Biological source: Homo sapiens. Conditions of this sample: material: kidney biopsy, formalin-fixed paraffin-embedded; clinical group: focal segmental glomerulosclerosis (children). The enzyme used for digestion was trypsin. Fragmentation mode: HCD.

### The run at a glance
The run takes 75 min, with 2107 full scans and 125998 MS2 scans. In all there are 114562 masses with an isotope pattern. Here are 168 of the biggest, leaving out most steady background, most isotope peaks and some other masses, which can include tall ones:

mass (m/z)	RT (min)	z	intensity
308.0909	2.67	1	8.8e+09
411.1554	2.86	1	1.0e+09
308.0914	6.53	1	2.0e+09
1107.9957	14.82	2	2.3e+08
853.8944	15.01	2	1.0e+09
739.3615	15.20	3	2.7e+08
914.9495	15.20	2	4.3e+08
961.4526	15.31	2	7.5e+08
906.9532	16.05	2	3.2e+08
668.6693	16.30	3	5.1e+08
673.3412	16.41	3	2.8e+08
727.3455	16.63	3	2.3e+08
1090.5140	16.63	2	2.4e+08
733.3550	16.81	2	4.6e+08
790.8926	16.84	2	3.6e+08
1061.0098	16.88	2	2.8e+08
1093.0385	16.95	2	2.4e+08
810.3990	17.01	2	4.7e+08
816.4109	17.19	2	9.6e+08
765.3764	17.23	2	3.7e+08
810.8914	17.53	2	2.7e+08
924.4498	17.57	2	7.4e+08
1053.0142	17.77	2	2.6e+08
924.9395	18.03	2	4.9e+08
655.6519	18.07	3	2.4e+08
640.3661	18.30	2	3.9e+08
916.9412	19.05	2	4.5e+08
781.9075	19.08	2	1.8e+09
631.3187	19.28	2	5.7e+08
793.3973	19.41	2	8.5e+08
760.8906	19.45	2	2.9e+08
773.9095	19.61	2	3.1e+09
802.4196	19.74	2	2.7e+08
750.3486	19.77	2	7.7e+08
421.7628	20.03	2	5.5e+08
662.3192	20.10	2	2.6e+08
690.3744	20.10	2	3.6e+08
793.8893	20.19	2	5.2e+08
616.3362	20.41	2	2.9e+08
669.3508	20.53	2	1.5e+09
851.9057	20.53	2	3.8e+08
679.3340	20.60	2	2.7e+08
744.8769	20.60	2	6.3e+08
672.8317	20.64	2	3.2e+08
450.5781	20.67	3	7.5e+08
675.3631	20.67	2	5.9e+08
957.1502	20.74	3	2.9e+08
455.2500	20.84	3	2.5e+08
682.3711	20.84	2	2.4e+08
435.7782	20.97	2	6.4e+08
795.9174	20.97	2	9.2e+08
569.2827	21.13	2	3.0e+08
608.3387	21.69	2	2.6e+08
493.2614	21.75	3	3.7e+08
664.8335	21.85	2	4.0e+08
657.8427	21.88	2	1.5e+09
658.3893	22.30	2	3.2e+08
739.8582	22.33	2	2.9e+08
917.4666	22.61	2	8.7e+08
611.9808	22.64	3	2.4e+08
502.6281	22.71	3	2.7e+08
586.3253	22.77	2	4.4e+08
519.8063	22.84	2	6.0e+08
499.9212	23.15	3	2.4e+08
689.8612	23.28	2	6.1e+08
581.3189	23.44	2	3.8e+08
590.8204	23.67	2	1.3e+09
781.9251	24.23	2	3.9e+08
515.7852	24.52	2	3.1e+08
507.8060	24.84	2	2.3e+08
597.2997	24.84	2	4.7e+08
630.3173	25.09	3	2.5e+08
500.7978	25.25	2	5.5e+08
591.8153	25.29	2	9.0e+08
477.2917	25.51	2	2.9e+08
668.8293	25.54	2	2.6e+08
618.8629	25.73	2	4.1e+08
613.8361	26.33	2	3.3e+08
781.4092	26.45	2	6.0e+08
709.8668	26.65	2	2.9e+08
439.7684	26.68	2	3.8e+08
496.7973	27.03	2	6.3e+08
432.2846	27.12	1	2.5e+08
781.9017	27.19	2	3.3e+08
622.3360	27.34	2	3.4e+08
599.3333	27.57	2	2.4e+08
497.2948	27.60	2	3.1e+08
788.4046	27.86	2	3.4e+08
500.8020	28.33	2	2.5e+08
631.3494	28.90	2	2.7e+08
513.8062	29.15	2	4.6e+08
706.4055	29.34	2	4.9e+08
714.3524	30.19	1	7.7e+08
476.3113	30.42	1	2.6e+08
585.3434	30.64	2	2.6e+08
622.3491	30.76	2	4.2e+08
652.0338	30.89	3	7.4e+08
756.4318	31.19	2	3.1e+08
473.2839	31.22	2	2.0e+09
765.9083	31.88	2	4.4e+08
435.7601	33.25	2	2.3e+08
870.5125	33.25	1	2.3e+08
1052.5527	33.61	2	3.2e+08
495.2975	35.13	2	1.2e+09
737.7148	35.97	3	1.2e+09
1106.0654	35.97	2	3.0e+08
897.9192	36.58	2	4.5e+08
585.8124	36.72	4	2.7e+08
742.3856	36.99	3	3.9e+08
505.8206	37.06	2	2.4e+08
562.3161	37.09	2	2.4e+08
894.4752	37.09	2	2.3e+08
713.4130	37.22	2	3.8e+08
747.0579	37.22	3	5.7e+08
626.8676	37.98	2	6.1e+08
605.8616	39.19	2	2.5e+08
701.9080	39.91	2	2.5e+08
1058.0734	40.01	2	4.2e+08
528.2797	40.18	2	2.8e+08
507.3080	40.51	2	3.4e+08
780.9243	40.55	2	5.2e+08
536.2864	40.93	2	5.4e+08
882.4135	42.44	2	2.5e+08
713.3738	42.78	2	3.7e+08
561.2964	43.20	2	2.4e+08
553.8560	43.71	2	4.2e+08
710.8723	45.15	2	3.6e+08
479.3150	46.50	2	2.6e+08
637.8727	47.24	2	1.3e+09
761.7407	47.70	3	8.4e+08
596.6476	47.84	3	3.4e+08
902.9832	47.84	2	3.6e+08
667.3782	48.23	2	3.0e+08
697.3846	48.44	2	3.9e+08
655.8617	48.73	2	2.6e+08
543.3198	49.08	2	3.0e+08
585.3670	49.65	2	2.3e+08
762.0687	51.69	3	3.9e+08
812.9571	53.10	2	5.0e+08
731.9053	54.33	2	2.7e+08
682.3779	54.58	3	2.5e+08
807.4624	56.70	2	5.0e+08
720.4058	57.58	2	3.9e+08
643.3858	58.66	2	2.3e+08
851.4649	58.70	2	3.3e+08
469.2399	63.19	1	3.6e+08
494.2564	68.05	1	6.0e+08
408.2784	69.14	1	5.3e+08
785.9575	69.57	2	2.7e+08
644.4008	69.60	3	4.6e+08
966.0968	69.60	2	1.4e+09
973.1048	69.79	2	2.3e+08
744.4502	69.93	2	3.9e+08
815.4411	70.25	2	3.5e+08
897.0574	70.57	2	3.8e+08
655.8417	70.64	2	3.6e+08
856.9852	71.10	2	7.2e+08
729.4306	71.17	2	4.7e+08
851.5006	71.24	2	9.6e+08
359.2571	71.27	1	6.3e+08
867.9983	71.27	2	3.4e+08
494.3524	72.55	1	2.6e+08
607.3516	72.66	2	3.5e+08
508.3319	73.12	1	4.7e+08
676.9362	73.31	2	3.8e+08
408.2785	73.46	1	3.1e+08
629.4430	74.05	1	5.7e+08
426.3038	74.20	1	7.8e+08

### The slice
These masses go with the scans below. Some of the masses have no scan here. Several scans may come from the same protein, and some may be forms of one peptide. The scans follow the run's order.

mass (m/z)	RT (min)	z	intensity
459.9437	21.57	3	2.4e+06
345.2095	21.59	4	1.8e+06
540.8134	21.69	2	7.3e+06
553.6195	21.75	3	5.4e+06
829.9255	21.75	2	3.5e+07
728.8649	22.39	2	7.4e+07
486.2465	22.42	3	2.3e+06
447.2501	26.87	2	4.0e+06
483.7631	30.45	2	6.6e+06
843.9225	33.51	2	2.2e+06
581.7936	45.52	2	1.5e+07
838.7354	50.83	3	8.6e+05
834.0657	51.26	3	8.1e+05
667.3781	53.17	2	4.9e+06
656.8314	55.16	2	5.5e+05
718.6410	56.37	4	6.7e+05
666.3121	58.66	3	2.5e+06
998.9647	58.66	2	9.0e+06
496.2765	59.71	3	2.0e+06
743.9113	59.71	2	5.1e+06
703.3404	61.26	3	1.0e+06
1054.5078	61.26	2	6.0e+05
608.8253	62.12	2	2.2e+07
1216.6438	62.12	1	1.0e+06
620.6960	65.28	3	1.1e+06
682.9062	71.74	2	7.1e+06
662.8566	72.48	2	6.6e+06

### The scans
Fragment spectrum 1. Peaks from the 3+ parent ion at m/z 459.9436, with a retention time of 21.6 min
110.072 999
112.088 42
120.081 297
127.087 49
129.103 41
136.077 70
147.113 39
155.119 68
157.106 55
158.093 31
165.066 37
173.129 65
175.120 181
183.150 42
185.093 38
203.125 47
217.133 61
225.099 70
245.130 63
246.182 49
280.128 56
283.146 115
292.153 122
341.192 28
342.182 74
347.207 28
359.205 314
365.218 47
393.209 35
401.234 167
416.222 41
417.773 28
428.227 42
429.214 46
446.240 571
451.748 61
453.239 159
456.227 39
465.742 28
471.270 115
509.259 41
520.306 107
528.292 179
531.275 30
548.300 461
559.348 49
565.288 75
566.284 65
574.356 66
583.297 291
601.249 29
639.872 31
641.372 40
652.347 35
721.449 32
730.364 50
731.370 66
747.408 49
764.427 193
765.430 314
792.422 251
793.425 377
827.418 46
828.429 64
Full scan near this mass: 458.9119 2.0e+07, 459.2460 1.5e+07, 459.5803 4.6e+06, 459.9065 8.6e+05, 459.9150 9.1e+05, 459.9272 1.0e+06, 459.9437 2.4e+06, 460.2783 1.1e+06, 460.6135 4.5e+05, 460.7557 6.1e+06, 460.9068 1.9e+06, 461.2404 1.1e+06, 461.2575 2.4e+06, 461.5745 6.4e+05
Matched peaks: Imm-H = 110.07 | Imm-R-NH3 = 112.09 | y1-NH3 = 158.09 | y1 = 175.12 | a2 = 203.13 | y7(2+) = 417.77 | b9-H2O(2+) = 465.74 | y10(2+) = 574.36 | y11(2+) = 639.87 | y6 = 721.45 | b8-H2O = 793.43
Possible peptides:
1) VMALELGPHK(me)IR (outside chance, 25%)

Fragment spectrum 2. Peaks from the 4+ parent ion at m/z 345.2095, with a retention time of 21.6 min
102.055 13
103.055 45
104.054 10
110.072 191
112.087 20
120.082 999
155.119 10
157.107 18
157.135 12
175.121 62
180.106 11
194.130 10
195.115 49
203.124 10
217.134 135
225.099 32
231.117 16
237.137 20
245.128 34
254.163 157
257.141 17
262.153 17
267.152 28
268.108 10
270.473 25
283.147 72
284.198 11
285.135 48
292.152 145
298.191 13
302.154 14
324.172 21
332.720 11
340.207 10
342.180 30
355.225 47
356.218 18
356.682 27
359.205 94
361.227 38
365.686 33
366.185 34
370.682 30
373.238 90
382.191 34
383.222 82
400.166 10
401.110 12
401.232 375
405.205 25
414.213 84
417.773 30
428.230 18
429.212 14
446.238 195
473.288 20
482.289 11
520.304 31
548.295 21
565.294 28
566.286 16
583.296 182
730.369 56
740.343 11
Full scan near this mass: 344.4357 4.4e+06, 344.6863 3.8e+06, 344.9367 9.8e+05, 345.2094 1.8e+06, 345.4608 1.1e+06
Matched peaks: Imm-E = 102.06 | Imm-M = 104.05 | Imm-H = 110.07 | Imm-R-NH3 = 112.09 | y1 = 175.12 | a2 = 203.12 | b2 = 231.12 | b3 = 302.15 | y5(2+) = 332.72 | y6(2+) = 361.23 | y7(2+) = 417.77 | y8-H2O(2+) = 473.29 | y8(2+) = 482.29
Possible peptides:
1) VMALELGPHK(me)IR (outside chance, 35%)

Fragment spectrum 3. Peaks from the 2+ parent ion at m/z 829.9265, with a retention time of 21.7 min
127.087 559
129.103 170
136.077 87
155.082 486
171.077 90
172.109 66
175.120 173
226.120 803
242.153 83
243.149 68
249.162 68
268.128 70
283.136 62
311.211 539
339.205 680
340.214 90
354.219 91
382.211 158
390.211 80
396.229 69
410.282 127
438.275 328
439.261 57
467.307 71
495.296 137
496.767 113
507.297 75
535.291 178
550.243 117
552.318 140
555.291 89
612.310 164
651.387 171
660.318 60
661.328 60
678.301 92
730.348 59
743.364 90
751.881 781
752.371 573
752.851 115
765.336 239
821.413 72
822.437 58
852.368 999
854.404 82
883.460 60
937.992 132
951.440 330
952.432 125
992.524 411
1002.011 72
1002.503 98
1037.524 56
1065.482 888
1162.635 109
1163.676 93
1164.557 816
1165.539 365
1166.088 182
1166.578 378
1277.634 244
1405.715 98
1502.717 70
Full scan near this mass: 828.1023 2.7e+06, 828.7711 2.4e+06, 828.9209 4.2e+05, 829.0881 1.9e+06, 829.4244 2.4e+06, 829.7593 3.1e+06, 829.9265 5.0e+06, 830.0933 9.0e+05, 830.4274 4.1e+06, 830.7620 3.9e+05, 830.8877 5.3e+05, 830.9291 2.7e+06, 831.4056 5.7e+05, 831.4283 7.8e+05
Matched peaks: a2 = 129.10 | y1 = 175.12 | int(PGA) = 226.12 | int(GAI) = 242.15 | int(PGAI) = 339.21 | b5 = 382.21 | y3 = 390.21 | int(PGAIV) = 438.28 | b6 = 495.30 | y4 = 550.24 | int(PGAIVN) = 552.32 | y5 = 678.30 | y14-NH3(2+) = 743.36 | y14(2+) = 751.88 | y6 = 765.34 | p-NH3(2+) = 821.41 | y7 = 852.37 | y8 = 951.44 | y9 = 1065.48 | y10 = 1164.56 | y11 = 1277.63
Possible peptides:
1) GVPGAIVNVSSQC(cam)SQR (secure, 99%)

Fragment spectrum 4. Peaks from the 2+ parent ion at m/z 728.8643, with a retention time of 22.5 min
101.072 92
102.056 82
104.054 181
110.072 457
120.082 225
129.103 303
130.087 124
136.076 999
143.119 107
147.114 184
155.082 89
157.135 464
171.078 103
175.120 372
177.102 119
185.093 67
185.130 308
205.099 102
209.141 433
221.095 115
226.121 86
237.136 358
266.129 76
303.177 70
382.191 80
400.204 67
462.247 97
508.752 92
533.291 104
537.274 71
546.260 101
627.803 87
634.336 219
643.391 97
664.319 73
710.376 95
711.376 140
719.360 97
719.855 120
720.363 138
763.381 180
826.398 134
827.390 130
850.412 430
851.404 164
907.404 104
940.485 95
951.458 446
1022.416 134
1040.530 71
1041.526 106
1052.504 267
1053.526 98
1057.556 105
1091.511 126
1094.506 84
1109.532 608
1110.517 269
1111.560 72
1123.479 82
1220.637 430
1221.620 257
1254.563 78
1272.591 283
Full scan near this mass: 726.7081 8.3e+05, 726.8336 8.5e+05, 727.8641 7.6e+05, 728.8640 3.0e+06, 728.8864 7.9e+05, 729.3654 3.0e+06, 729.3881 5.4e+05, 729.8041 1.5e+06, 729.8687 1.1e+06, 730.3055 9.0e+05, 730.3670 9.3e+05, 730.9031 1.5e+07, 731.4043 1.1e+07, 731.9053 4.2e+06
Matched peaks: Imm-E = 102.06 | Imm-Y = 136.08 | a2 = 157.14 | y1 = 175.12 | b2 = 185.13 | int(YG) = 221.10 | y6(2+) = 382.19 | y3 = 462.25 | y4 = 533.29 | y10-H2O(2+) = 546.26 | y11-H2O(2+) = 627.80 | y5 = 634.34 | p-H2O(2+) = 719.86 | p-H2O(2+) 13C = 720.36 | y6 = 763.38 | y7 = 850.41 | y8 = 951.46 | y9 = 1052.50 | y10-H2O = 1091.51 | y10 = 1109.53 | y11 = 1272.59
Possible peptides:
1) ALYGTTSETATWR (secure, 99%)
Probably mixed in: AGAGSATLSMAYAGAR, charge 2, m/z 727.86; its peaks: y3 = 303.18 | y8 = 826.40 | y10 = 1040.53 | y11 = 1111.56

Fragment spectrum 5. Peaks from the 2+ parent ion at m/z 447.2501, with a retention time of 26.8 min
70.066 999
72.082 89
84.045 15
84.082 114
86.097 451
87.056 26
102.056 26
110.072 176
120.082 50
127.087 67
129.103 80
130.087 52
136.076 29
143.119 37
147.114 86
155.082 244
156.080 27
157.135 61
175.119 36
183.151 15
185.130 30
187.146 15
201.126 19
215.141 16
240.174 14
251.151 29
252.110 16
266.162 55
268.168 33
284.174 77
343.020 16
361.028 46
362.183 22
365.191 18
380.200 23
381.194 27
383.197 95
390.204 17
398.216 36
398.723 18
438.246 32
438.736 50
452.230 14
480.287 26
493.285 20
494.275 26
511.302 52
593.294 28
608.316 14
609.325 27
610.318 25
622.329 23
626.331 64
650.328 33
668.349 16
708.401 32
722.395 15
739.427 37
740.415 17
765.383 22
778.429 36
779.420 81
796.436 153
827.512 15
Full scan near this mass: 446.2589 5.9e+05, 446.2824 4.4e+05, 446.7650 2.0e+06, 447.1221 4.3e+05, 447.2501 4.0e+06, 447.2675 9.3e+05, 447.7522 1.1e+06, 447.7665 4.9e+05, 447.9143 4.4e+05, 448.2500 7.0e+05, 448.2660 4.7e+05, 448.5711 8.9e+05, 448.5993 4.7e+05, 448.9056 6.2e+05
Matched peaks: Imm-P = 70.07 | Imm-K-NH3 = 84.08 | Imm-L/I = 86.10 | Imm-H = 110.07 | y1-H2O = 129.10 | y1-NH3 = 130.09 | y1 = 147.11 | a2 = 183.15 | a3 = 240.17 | y2-H2O = 266.16 | b3 = 268.17 | y2 = 284.17 | b8-H2O(2+) = 365.19 | b4 = 383.20 | y8(2+) = 398.72 | p-H2O(2+) = 438.25 | p-NH3(2+) = 438.74 | y5-NH3 = 494.28 | y5 = 511.30 | y6-H2O = 608.32 | y6 = 626.33 | y8-H2O = 778.43 | y8 = 796.44
Possible peptides:
1) PIGDGLGHK (favoured, 65%)
2) IPGDGLGHK (outside chance, 5%)
Two adjacent residues could be the other way round.

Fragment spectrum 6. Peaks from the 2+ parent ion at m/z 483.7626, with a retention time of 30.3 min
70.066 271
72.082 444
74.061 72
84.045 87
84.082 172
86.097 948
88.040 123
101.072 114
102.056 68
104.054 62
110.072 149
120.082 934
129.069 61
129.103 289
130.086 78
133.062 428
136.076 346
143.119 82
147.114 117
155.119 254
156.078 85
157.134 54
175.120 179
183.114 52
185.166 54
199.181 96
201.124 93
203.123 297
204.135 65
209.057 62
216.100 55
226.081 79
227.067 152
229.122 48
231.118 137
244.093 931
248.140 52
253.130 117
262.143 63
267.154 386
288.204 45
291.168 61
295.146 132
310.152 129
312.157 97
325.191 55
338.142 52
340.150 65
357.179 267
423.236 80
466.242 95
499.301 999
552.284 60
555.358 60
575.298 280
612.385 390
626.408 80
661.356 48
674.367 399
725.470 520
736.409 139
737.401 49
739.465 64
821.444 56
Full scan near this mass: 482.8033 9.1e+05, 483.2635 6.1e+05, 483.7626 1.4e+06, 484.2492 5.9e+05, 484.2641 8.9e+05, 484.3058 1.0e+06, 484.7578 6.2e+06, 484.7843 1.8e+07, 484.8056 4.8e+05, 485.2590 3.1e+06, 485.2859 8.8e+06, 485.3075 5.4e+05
Matched peaks: Imm-P = 70.07 | Imm-V = 72.08 | Imm-E-H2O = 84.05 | Imm-L/I = 86.10 | Imm-E = 102.06 | Imm-M = 104.05 | Imm-H = 110.07 | y1 = 156.08 | a2 = 203.12 | b2 = 231.12 | y2 = 253.13 | y3 = 310.15 | y4 = 423.24 | y5 = 552.28 | y7 = 736.41
Possible peptides:
1) VMALELGPH (probable, 85%)

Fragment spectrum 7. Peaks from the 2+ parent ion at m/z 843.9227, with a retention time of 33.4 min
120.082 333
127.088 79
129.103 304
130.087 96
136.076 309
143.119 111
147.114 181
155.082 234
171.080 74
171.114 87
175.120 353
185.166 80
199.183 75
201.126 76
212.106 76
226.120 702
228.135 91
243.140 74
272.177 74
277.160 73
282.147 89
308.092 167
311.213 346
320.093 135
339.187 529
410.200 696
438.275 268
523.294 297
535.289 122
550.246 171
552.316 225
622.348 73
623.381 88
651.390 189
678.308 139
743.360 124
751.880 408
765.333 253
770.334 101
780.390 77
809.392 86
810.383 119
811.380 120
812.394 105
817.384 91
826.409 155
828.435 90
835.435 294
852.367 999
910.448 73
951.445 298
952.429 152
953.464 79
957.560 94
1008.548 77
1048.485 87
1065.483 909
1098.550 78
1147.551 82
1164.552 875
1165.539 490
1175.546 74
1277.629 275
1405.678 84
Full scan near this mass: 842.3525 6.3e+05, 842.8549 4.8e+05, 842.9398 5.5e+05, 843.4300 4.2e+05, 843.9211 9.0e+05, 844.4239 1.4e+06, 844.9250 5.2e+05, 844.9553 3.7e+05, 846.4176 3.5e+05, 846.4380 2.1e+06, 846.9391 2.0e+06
Relative to scan 3, this peptide measures about 27.99 Da heavier. The peaks in common include that scan's y5, y6, y7, y8, y9, y10, y11 and y14(2+). Shifted by that mass: that scan's b5 to 410.20, b6 to 523.29.
Matched peaks: int(PG-CO) = 127.09 | int(PG) = 155.08 | y1 = 175.12 | int(PGA) = 226.12 | b3 = 282.15 | b5 = 410.20 | int(PGAIV) = 438.28 | b6 = 523.29 | y4 = 550.25 | int(PGAIVN) = 552.32 | b7 = 622.35 | y5 = 678.31 | y14-NH3(2+) = 743.36 | y14(2+) = 751.88 | y6 = 765.33 | y7 = 852.37 | y8 = 951.45 | y9 = 1065.48 | y10 = 1164.55 | y11 = 1277.63 | y13 = 1405.68
Possible peptides:
1) (fo)-GVPGAIVNVSSQC(cam)SQR (probable, 90%)

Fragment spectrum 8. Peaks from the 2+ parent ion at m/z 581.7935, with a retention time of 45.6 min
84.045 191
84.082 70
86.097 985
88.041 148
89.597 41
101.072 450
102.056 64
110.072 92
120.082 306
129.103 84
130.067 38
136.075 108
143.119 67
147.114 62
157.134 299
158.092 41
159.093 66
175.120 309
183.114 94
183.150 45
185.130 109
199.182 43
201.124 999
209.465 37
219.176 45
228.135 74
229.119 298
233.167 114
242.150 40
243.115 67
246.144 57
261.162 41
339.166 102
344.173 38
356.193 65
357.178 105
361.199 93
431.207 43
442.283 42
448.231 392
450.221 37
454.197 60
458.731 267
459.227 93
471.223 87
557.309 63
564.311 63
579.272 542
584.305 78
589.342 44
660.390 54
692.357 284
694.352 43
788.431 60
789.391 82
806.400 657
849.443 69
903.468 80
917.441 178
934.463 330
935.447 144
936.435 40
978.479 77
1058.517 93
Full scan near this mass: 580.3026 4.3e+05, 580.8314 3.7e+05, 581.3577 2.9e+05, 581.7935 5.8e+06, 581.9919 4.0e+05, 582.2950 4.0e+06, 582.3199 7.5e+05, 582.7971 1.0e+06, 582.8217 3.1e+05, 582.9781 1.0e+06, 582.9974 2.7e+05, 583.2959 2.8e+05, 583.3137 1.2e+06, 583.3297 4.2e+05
Matched peaks: Imm-Q-NH3 = 84.05 | Imm-L/I = 86.10 | a1 = 88.04 | Imm-Q = 101.07 | y1-NH3 = 158.09 | Imm-W = 159.09 | y1 = 175.12 | a2 = 201.12 | int(NL) = 228.14 | b2 = 229.12 | int(LQ) = 242.15 | b3-H2O = 339.17 | y2-NH3 = 344.17 | int(LQN) = 356.19 | b3 = 357.18 | y2 = 361.20 | y3-NH3 = 431.21 | y3 = 448.23 | b4-NH3 = 454.20 | y7-H2O(2+) = 458.73 | b4 = 471.22 | y4 = 579.27 | b5 = 584.31 | y5 = 692.36 | y6 = 806.40 | y7-NH3 = 917.44 | y7 = 934.46
Possible peptides:
1) DLQNLMSWR (secure, 99%)

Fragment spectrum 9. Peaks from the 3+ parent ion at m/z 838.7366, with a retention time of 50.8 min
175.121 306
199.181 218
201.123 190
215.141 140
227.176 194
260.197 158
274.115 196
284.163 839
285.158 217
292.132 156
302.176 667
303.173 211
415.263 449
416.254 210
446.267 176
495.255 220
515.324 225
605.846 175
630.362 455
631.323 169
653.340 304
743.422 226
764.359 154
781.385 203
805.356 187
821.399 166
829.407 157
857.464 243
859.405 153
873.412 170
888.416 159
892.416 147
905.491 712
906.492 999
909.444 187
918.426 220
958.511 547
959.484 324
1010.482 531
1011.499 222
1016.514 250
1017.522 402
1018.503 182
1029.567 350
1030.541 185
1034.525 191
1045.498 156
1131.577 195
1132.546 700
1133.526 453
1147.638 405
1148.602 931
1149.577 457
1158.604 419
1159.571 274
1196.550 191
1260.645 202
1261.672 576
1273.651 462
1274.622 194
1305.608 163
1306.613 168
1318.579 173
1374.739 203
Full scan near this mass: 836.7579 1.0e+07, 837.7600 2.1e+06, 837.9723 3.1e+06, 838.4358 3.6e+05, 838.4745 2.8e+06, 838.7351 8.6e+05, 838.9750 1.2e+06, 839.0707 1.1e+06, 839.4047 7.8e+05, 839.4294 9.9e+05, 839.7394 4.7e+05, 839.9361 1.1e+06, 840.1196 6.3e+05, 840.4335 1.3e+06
Matched peaks: y4 = 495.26 | y7-NH3 = 764.36 | y7 = 781.39 | b7 = 805.36 | y8-NH3 = 892.42 | y8 = 909.44 | b8 = 918.43 | y9 = 1010.48 | b10 = 1132.55 | y10 = 1196.55
Possible peptides:
1) NFNK(me)DGDLVDWWTQQSASNFK (outside chance, 25%)
2) NFNKD(me)GDLVDWWTQQSASNFK (outside chance, 5%)
3) NFNKDGD(me)LVDWWTQQSASNFK (outside chance, 5%)
The doubt is over which residue is modified.

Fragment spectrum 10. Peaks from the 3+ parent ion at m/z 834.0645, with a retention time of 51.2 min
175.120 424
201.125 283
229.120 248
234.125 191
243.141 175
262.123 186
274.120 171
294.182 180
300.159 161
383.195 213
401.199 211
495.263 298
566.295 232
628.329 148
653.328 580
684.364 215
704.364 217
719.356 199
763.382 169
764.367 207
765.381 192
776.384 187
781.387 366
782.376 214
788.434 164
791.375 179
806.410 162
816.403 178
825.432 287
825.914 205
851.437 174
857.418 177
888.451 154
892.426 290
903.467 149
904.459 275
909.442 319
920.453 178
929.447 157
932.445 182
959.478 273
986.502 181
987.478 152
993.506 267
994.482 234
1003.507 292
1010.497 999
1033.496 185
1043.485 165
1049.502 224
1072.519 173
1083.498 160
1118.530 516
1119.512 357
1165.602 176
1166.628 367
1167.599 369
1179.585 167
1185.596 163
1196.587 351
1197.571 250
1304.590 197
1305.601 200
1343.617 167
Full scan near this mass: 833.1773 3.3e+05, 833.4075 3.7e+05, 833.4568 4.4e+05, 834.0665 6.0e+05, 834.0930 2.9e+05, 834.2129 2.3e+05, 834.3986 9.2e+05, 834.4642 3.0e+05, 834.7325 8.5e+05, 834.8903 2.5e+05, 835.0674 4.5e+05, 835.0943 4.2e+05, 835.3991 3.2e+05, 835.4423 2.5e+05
Matched peaks: a2 = 234.13 | b2 = 262.12 | y2 = 294.18 | y4 = 495.26 | y5 = 566.30 | y6 = 653.33 | y7-H2O = 763.38 | y7-NH3 = 764.37 | y7 = 781.39 | y8-NH3 = 892.43 | y8 = 909.44 | y16-H2O(2+) = 932.45 | y9 = 1010.50 | b10 = 1118.53 | y10 = 1196.59 | b11 = 1304.59 | b11 13C = 1305.60
Possible peptides:
1) NFNKDGDLVDWWTQQSASNFK (secure, 99%)

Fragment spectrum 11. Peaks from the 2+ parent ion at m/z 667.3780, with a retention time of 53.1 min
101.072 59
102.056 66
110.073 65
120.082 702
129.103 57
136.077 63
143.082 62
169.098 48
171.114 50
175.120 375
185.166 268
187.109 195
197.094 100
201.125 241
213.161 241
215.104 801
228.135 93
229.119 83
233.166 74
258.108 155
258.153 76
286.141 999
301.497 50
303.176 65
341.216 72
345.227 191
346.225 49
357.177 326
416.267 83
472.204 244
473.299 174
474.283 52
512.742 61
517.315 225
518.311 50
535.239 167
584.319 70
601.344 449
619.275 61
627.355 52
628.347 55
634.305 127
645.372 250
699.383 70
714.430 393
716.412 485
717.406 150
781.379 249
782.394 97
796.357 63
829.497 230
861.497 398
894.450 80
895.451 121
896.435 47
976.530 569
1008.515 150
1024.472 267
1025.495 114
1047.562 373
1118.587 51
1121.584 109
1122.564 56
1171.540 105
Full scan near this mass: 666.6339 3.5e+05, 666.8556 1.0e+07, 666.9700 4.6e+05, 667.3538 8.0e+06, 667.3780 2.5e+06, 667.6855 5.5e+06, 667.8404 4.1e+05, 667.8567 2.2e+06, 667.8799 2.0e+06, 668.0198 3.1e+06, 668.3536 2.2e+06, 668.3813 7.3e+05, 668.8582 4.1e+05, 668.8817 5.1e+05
Matched peaks: Imm-F = 120.08 | y1-H2O = 129.10 | a2 = 185.17 | b2 = 213.16 | y5 = 535.24 | y6 = 634.31 | y7 = 781.38 | y8 = 894.45 | y9 = 1008.52 | y10 = 1121.58
Possible peptides:
1) VLINLFVGTDDK (secure, 99%)
Probably mixed in: DLSSHQLNEFLAQTLQR, charge 3, m/z 667.35; its peaks: y1 = 175.12 | b2 = 229.12 | y3 = 416.27 | y4 = 517.32 | y5 = 645.37 | y6 = 716.41 | y7 = 829.50 | b9 = 1024.47 | b10 = 1171.54

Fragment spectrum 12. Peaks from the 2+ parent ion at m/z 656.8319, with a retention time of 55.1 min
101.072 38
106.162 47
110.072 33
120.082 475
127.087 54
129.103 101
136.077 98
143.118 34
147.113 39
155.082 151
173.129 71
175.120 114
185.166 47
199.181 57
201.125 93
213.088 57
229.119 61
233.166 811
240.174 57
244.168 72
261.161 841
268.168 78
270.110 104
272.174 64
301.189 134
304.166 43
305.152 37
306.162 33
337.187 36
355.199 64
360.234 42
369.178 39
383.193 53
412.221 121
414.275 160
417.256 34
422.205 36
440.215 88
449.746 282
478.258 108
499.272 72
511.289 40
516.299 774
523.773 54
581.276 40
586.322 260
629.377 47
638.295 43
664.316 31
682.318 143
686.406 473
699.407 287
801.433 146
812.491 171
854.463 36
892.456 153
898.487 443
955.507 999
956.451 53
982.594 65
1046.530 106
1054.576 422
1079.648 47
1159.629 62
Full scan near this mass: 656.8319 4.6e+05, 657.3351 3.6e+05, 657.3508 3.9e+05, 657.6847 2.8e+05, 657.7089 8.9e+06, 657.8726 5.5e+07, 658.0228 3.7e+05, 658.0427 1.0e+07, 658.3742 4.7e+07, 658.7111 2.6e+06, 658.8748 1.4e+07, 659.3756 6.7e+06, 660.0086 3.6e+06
Matched peaks: no assignments
Possible peptides: no reliable match

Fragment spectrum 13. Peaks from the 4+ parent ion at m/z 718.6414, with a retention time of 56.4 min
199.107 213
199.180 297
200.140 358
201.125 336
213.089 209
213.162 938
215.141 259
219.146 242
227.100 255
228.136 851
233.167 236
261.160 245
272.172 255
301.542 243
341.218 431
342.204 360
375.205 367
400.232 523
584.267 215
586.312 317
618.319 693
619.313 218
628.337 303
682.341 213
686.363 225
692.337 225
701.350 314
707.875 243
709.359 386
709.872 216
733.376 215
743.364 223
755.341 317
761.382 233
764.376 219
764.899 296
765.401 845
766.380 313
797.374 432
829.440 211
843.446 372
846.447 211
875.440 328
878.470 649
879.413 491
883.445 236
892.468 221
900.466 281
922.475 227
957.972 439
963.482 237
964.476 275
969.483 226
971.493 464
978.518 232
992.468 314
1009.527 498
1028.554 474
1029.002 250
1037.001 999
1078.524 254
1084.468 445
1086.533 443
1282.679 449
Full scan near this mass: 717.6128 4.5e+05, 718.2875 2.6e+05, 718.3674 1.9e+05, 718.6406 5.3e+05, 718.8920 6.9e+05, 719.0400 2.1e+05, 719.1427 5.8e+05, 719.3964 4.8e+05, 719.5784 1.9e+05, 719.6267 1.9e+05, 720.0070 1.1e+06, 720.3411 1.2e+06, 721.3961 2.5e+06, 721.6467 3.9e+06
Matched peaks: b2 = 213.16 | y2 = 272.17 | int(LIN) = 341.22 | y3 = 400.23 | y5 = 628.34 | y12(2+) = 707.88 | b14-NH3(2+) = 764.38 | y13(2+) = 764.90 | y6 = 765.40 | y7 = 878.47 | y15(2+) = 900.47 | y16(2+) = 957.97 | y18(2+) = 1037.00 | y19(2+) = 1086.53
Possible peptides:
1) VLINLFVGTDDK(fo)NSVNHVIHIDQPR (probable, 85%)

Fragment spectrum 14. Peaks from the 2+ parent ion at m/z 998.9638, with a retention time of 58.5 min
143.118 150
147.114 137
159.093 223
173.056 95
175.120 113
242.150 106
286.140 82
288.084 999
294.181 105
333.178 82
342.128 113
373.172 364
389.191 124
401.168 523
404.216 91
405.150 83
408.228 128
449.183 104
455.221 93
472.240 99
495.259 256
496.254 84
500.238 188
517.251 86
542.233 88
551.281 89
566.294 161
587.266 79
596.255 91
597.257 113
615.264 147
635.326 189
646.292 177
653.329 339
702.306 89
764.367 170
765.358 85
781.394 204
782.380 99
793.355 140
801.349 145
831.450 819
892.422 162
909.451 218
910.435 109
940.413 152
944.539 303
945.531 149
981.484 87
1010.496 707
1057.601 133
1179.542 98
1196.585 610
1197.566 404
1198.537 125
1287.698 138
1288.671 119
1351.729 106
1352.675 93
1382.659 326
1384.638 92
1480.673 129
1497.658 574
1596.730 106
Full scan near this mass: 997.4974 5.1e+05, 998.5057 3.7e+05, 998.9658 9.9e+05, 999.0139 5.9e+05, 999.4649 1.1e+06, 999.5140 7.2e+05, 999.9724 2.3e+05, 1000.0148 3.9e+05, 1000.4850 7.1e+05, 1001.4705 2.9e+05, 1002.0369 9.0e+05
Against scan 10, the neutral mass is about 503.26 Da lighter. Recurring here: scan 10's y2, y4, y5, y6, y7, y8, y9 and y10. Moved by the same mass: that scan's b10 to 615.26 (b6 here), b11 to 801.35 (b7 here).
Matched peaks: y1 = 147.11 | Imm-W = 159.09 | b2 = 173.06 | int(GDL) = 286.14 | b3 = 288.08 | y2 = 294.18 | a4 = 373.17 | b4 = 401.17 | y3 = 408.23 | y8(2+) = 455.22 | a5 = 472.24 | y4 = 495.26 | b5 = 500.24 | y5 = 566.29 | a6 = 587.27 | b6-H2O = 597.26 | b6 = 615.26 | y6-H2O = 635.33 | y6 = 653.33 | y7-NH3 = 764.37 | y7 = 781.39 | b7 = 801.35 | y8-NH3 = 892.42 | y8 = 909.45 | y9 = 1010.50 | y10-NH3 = 1179.54 | y10 = 1196.59 | b10-H2O = 1198.54 | y11 = 1382.66 | y12-NH3 = 1480.67 | y12 = 1497.66 | y13 = 1596.73
Possible peptides:
1) DGDLVDWWTQQSASNFK (secure, 99%)

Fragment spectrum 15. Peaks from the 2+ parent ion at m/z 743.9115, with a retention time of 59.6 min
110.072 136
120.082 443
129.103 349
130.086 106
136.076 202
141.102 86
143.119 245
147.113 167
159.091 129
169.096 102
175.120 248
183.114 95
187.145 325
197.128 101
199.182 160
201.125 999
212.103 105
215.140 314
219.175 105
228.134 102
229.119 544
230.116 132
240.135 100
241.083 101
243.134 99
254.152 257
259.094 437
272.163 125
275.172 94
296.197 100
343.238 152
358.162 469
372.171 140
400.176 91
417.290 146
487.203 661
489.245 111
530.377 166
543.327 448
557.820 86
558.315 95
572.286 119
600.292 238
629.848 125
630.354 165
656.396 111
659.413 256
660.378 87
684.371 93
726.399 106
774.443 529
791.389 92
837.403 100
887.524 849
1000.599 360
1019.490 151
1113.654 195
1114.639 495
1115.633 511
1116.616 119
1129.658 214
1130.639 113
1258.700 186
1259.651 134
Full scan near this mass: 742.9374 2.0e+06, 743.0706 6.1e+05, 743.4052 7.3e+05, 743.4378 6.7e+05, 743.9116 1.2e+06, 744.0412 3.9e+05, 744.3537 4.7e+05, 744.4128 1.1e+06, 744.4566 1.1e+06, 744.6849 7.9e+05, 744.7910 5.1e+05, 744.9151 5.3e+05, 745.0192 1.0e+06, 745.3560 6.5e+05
Matched peaks: y1-H2O = 129.10 | y1-NH3 = 130.09 | y1 = 147.11 | a2 = 201.13 | int(IE-CO) = 215.14 | b2 = 229.12 | int(EE-H2O) = 241.08 | int(IE) = 243.13 | int(EE) = 259.09 | y3 = 275.17 | b3 = 358.16 | y4 = 417.29 | b4 = 487.20 | y5 = 530.38 | b5 = 600.29 | y11(2+) = 629.85 | y11(2+) 13C = 630.35 | y6 = 659.41 | y7 = 774.44 | y8 = 887.52 | y9 = 1000.60 | y10 = 1129.66 | y11 = 1258.70
Possible peptides:
1) DIEEIIDELK(me)AGK (probable, 90%)

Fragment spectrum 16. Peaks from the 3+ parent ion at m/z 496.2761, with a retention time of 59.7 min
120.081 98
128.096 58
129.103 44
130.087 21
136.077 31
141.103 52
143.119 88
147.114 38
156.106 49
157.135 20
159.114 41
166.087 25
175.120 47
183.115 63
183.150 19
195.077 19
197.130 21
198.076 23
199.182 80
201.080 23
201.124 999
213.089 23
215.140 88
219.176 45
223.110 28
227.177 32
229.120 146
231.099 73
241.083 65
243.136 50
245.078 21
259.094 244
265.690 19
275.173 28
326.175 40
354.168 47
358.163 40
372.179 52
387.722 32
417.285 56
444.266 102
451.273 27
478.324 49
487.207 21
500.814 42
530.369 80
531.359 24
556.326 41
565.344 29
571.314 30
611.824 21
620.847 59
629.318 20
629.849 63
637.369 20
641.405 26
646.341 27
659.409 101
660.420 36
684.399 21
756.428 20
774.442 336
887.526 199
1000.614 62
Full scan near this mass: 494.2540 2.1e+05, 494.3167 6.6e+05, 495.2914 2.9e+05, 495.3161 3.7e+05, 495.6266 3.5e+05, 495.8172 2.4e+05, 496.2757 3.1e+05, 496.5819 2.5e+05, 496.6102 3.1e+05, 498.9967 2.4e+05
Same neutral mass as scan 15, at another charge and at about the same time. The peaks in common include that scan's y3, y4, y5, y6, y7, y8, y9 and y11(2+).
Matched peaks: y1-H2O = 129.10 | y1-NH3 = 130.09 | y1 = 147.11 | int(II-CO) = 199.18 | a2 = 201.12 | int(IE-CO) = 215.14 | int(II) = 227.18 | b2 = 229.12 | int(EE-CO) = 231.10 | int(EE-H2O) = 241.08 | int(IE) = 243.14 | int(DE) = 245.08 | int(EE) = 259.09 | y5(2+) = 265.69 | y3 = 275.17 | int(IEE-H2O) = 354.17 | b3 = 358.16 | int(IEE) = 372.18 | y7(2+) = 387.72 | y4 = 417.29 | y8(2+) = 444.27 | b4 = 487.21 | y9(2+) = 500.81 | y5 = 530.37 | y10-H2O(2+) = 556.33 | y11-H2O(2+) = 620.85 | y11(2+) = 629.85 | y6-H2O = 641.41 | y6 = 659.41 | y7-H2O = 756.43 | y7 = 774.44 | y8 = 887.53 | y9 = 1000.61
Possible peptides:
1) DIEEIIDELK(me)AGK (probable, 90%)

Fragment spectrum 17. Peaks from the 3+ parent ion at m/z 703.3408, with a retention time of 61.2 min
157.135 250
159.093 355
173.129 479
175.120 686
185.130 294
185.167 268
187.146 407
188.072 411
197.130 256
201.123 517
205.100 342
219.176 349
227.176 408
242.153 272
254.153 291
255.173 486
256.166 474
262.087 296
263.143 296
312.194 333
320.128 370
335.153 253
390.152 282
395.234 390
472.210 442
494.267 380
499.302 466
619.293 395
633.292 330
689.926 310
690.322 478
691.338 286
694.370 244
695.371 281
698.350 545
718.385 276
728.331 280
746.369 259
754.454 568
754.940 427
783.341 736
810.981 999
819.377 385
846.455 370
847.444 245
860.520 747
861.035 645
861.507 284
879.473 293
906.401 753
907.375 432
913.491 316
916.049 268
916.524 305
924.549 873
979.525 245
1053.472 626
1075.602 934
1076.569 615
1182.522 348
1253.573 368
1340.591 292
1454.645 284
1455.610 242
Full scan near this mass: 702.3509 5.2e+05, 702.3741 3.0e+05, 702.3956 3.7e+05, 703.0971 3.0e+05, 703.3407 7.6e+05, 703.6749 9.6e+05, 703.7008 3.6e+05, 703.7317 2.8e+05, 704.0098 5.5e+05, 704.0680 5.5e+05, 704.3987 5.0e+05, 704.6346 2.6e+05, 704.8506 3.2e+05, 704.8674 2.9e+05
Matched peaks: y1 = 175.12 | a2 = 227.18 | b2 = 255.17 | b3 = 312.19 | y2 = 335.15 | b4-H2O = 395.23 | y3 = 472.21 | y4 = 619.29 | y5 = 690.32 | y13-NH3(2+) = 783.34 | y6 = 819.38 | y7 = 906.40 | y8 = 1053.47 | y9 = 1182.52 | y10 = 1253.57 | y11 = 1340.59 | y12 = 1454.65
Possible peptides:
1) (fo)-IIGTLQNSAEFSEAFHC(cam)R (probable, 85%)

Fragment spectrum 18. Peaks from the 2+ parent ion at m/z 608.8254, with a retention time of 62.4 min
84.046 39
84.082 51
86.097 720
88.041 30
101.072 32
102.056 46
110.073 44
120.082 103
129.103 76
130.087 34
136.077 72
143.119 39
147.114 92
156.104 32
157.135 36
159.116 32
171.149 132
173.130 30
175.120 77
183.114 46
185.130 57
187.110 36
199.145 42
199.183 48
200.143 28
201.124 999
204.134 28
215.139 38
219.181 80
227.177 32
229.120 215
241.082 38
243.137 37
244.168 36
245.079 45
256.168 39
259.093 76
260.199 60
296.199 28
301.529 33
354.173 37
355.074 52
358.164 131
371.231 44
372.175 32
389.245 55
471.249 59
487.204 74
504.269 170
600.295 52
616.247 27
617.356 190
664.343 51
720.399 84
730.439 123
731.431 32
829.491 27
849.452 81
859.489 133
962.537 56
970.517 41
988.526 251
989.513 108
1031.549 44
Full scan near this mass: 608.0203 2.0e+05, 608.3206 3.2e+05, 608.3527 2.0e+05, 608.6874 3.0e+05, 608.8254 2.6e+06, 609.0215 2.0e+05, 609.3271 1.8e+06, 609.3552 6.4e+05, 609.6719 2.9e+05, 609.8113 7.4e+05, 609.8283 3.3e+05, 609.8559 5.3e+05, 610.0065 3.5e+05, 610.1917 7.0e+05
Against scan 16, this peptide measures about 270.17 Da lighter. The peaks in common include that scan's b2, b3, b4 and y1. Shifted by that mass: that scan's y5 to 260.20 (y2 here), y6 to 389.25 (y3 here), y7 to 504.27 (y4 here), y8 to 617.36 (y5 here), y9 to 730.44 (y6 here).
Matched peaks: Imm-E-H2O = 84.05 | Imm-K-NH3 = 84.08 | Imm-L/I = 86.10 | a1 = 88.04 | Imm-E = 102.06 | y1-H2O = 129.10 | y1-NH3 = 130.09 | y1 = 147.11 | int(II-CO) = 199.18 | a2 = 201.12 | int(IE-CO) = 215.14 | int(II) = 227.18 | b2 = 229.12 | int(EE-H2O) = 241.08 | int(IE) = 243.14 | int(DE) = 245.08 | int(EE) = 259.09 | y2 = 260.20 | b3 = 358.16 | y3-H2O = 371.23 | y3 = 389.25 | int(EIID) = 471.25 | b4 = 487.20 | y4 = 504.27 | b5 = 600.30 | y5 = 617.36 | y6 = 730.44 | y7 = 859.49 | y8-H2O = 970.52 | y8 = 988.53
Possible peptides:
1) DIEEIIDELK (secure, 99%)

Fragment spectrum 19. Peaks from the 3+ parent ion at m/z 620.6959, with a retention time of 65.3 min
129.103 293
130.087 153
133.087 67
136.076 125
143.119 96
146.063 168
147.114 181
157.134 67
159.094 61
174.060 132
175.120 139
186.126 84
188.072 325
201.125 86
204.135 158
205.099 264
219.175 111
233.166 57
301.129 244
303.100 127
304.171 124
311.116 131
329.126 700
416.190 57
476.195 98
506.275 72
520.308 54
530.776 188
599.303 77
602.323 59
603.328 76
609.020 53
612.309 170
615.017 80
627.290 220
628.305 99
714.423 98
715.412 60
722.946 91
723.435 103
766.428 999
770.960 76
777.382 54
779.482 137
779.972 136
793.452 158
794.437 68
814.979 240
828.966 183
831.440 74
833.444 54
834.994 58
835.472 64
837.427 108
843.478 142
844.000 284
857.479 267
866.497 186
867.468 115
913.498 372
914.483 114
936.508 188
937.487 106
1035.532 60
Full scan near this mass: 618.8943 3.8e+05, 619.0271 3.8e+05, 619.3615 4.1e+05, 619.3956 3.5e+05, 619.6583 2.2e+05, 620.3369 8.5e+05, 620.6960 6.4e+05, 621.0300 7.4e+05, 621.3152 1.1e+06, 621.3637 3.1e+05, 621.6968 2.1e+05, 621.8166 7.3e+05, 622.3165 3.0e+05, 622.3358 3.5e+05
Matched peaks: y1-H2O = 129.10 | y1-NH3 = 130.09 | a1 = 146.06 | y1 = 147.11 | b1 = 174.06 | y2-H2O = 186.13 | y2 = 204.14 | b2 = 303.10 | b3 = 416.19 | p-NH3(3+) = 615.02 | b12(2+) = 714.42 | y14(2+) = 722.95 | y15-NH3(2+) = 770.96 | y15(2+) = 779.48 | b14(2+) = 793.45 | b15(2+) = 828.97 | y16-H2O(2+) = 834.99 | y16(2+) = 844.00 | b16(2+) = 857.48
Possible peptides:
1) (ac)-MELFLAGRRVLVTGAGK (probable, 90%)

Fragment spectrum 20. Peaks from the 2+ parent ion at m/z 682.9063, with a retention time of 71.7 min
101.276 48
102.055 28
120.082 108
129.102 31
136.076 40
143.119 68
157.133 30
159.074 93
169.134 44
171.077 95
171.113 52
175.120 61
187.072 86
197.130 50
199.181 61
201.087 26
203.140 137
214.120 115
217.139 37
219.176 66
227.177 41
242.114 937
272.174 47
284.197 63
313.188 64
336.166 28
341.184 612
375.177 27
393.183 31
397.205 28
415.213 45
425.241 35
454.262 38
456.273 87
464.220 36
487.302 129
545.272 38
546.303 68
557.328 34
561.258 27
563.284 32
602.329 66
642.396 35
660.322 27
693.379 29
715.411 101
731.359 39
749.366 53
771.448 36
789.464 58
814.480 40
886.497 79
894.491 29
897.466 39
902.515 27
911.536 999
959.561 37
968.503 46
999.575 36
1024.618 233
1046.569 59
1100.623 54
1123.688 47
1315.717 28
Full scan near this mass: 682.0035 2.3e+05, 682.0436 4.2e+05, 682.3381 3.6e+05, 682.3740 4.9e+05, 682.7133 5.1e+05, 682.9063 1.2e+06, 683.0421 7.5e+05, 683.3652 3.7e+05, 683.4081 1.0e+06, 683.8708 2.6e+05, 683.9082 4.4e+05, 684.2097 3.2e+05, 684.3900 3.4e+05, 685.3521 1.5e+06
Matched peaks: int(AV-CO) = 143.12 | int(PV-CO) = 169.13 | b2 = 171.08 | int(AV) = 171.11 | y1 = 175.12 | int(PV) = 197.13 | a3 = 214.12 | b3 = 242.11 | int(AVL) = 284.20 | a4 = 313.19 | b4 = 341.18 | int(PVLD) = 425.24 | y8(2+) = 456.27 | y4 = 487.30 | y5 = 602.33 | y6 = 715.41 | y7 = 814.48 | y8 = 911.54 | y9 = 1024.62 | y10 = 1123.69
Possible peptides:
1) (fo)-AAAVLPVLDLAQR (probable, 90%)

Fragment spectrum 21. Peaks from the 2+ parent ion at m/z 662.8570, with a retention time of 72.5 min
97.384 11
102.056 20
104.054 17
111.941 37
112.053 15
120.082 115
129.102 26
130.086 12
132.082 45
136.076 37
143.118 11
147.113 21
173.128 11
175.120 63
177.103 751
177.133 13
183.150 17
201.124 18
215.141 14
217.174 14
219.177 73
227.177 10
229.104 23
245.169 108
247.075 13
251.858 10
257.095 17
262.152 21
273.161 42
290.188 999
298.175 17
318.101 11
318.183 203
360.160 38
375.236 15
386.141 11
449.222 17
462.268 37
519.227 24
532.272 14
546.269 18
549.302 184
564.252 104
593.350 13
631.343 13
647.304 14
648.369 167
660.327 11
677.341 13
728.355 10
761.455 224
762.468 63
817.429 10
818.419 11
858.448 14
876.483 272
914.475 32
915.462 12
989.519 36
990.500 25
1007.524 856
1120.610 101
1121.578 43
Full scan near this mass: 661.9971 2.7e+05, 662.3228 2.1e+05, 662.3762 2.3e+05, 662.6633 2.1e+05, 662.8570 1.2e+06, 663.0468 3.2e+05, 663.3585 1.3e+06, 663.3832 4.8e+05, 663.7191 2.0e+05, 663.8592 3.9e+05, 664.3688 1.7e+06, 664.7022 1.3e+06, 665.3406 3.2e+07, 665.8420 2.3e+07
Matched peaks: Imm-M = 104.05 | Imm-F = 120.08 | int(SL-CO) = 173.13 | y1 = 175.12 | a1 = 177.10 | int(SL) = 201.12 | int(MD) = 247.08 | y2 = 262.15 | a2 = 290.19 | b2 = 318.18 | int(IMD) = 360.16 | y3 = 375.24 | b3 = 449.22 | y4 = 462.27 | y5-NH3 = 532.27 | y5 = 549.30 | b4 = 564.25 | y6-NH3 = 631.34 | y6 = 648.37 | b5 = 677.34 | y7 = 761.46 | y8 = 876.48 | y9-H2O = 989.52 | y9-NH3 = 990.50 | y9 = 1007.52 | y10 = 1120.61
Possible peptides:
1) (cam)-FIMDLVSSLSR (probable, 85%)

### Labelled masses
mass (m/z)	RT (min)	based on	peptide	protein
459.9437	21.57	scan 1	VMALELGPHK(me)IR (only a guess)	DCXR, if the peptide is right
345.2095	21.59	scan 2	VMALELGPHK(me)IR (only a guess)	DCXR, if the peptide is right
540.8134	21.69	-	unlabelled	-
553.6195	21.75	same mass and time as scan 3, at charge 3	GVPGAIVNVSSQC(cam)SQR	DCXR
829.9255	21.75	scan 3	GVPGAIVNVSSQC(cam)SQR	DCXR
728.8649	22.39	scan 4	ALYGTTSETATWR	MME
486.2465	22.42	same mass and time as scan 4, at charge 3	ALYGTTSETATWR	MME
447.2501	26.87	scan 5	PIGDGLGHK (uncertain)	-
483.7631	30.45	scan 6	VMALELGPH	DCXR
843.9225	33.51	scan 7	(fo)-GVPGAIVNVSSQC(cam)SQR	DCXR
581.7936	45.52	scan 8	DLQNLMSWR	MME
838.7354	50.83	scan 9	NFNK(me)DGDLVDWWTQQSASNFK (only a guess)	MME, if the peptide is right
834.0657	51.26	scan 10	NFNKDGDLVDWWTQQSASNFK	MME
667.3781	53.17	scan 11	VLINLFVGTDDK	MME
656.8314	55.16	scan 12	unlabelled	-
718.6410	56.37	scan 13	VLINLFVGTDDK(fo)NSVNHVIHIDQPR	MME
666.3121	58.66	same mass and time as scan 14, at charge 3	DGDLVDWWTQQSASNFK	MME
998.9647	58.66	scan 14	DGDLVDWWTQQSASNFK	MME
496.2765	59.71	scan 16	DIEEIIDELK(me)AGK	NDUFV2
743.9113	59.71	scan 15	DIEEIIDELK(me)AGK	NDUFV2
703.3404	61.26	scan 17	(fo)-IIGTLQNSAEFSEAFHC(cam)R	MME
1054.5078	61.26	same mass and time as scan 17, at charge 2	(fo)-IIGTLQNSAEFSEAFHC(cam)R	MME
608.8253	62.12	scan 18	DIEEIIDELK	NDUFV2
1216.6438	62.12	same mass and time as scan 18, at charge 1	DIEEIIDELK	NDUFV2
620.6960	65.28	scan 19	(ac)-MELFLAGRRVLVTGAGK	DCXR
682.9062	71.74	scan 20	(fo)-AAAVLPVLDLAQR	NDUFV2
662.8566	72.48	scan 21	(cam)-FIMDLVSSLSR	MME

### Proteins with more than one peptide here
- Scans 3, 6, 7 and 19: 3 peptides of L-xylulose reductase (DCXR, Q7Z4W1). These scans cover residues 1-17, 126-141 and 162-170 of its 244 residues. Scans 1 and 2 may belong here too.
- Scans 4, 8, 10, 11, 13, 14, 17 and 21: 8 peptides of Neprilysin (MME, P08473). These scans cover residues 199-223, 366-385, 397-409, 596-616 and 719-736 of its 750 residues. Scan 9 may belong here too.
- Scans 15, 16, 18 and 20: 3 peptides of NADH dehydrogenase [ubiquinone] flavoprotein 2, mitochondrial (NDUFV2, P19404). These scans cover residues 76-88 and 200-212 of its 249 residues.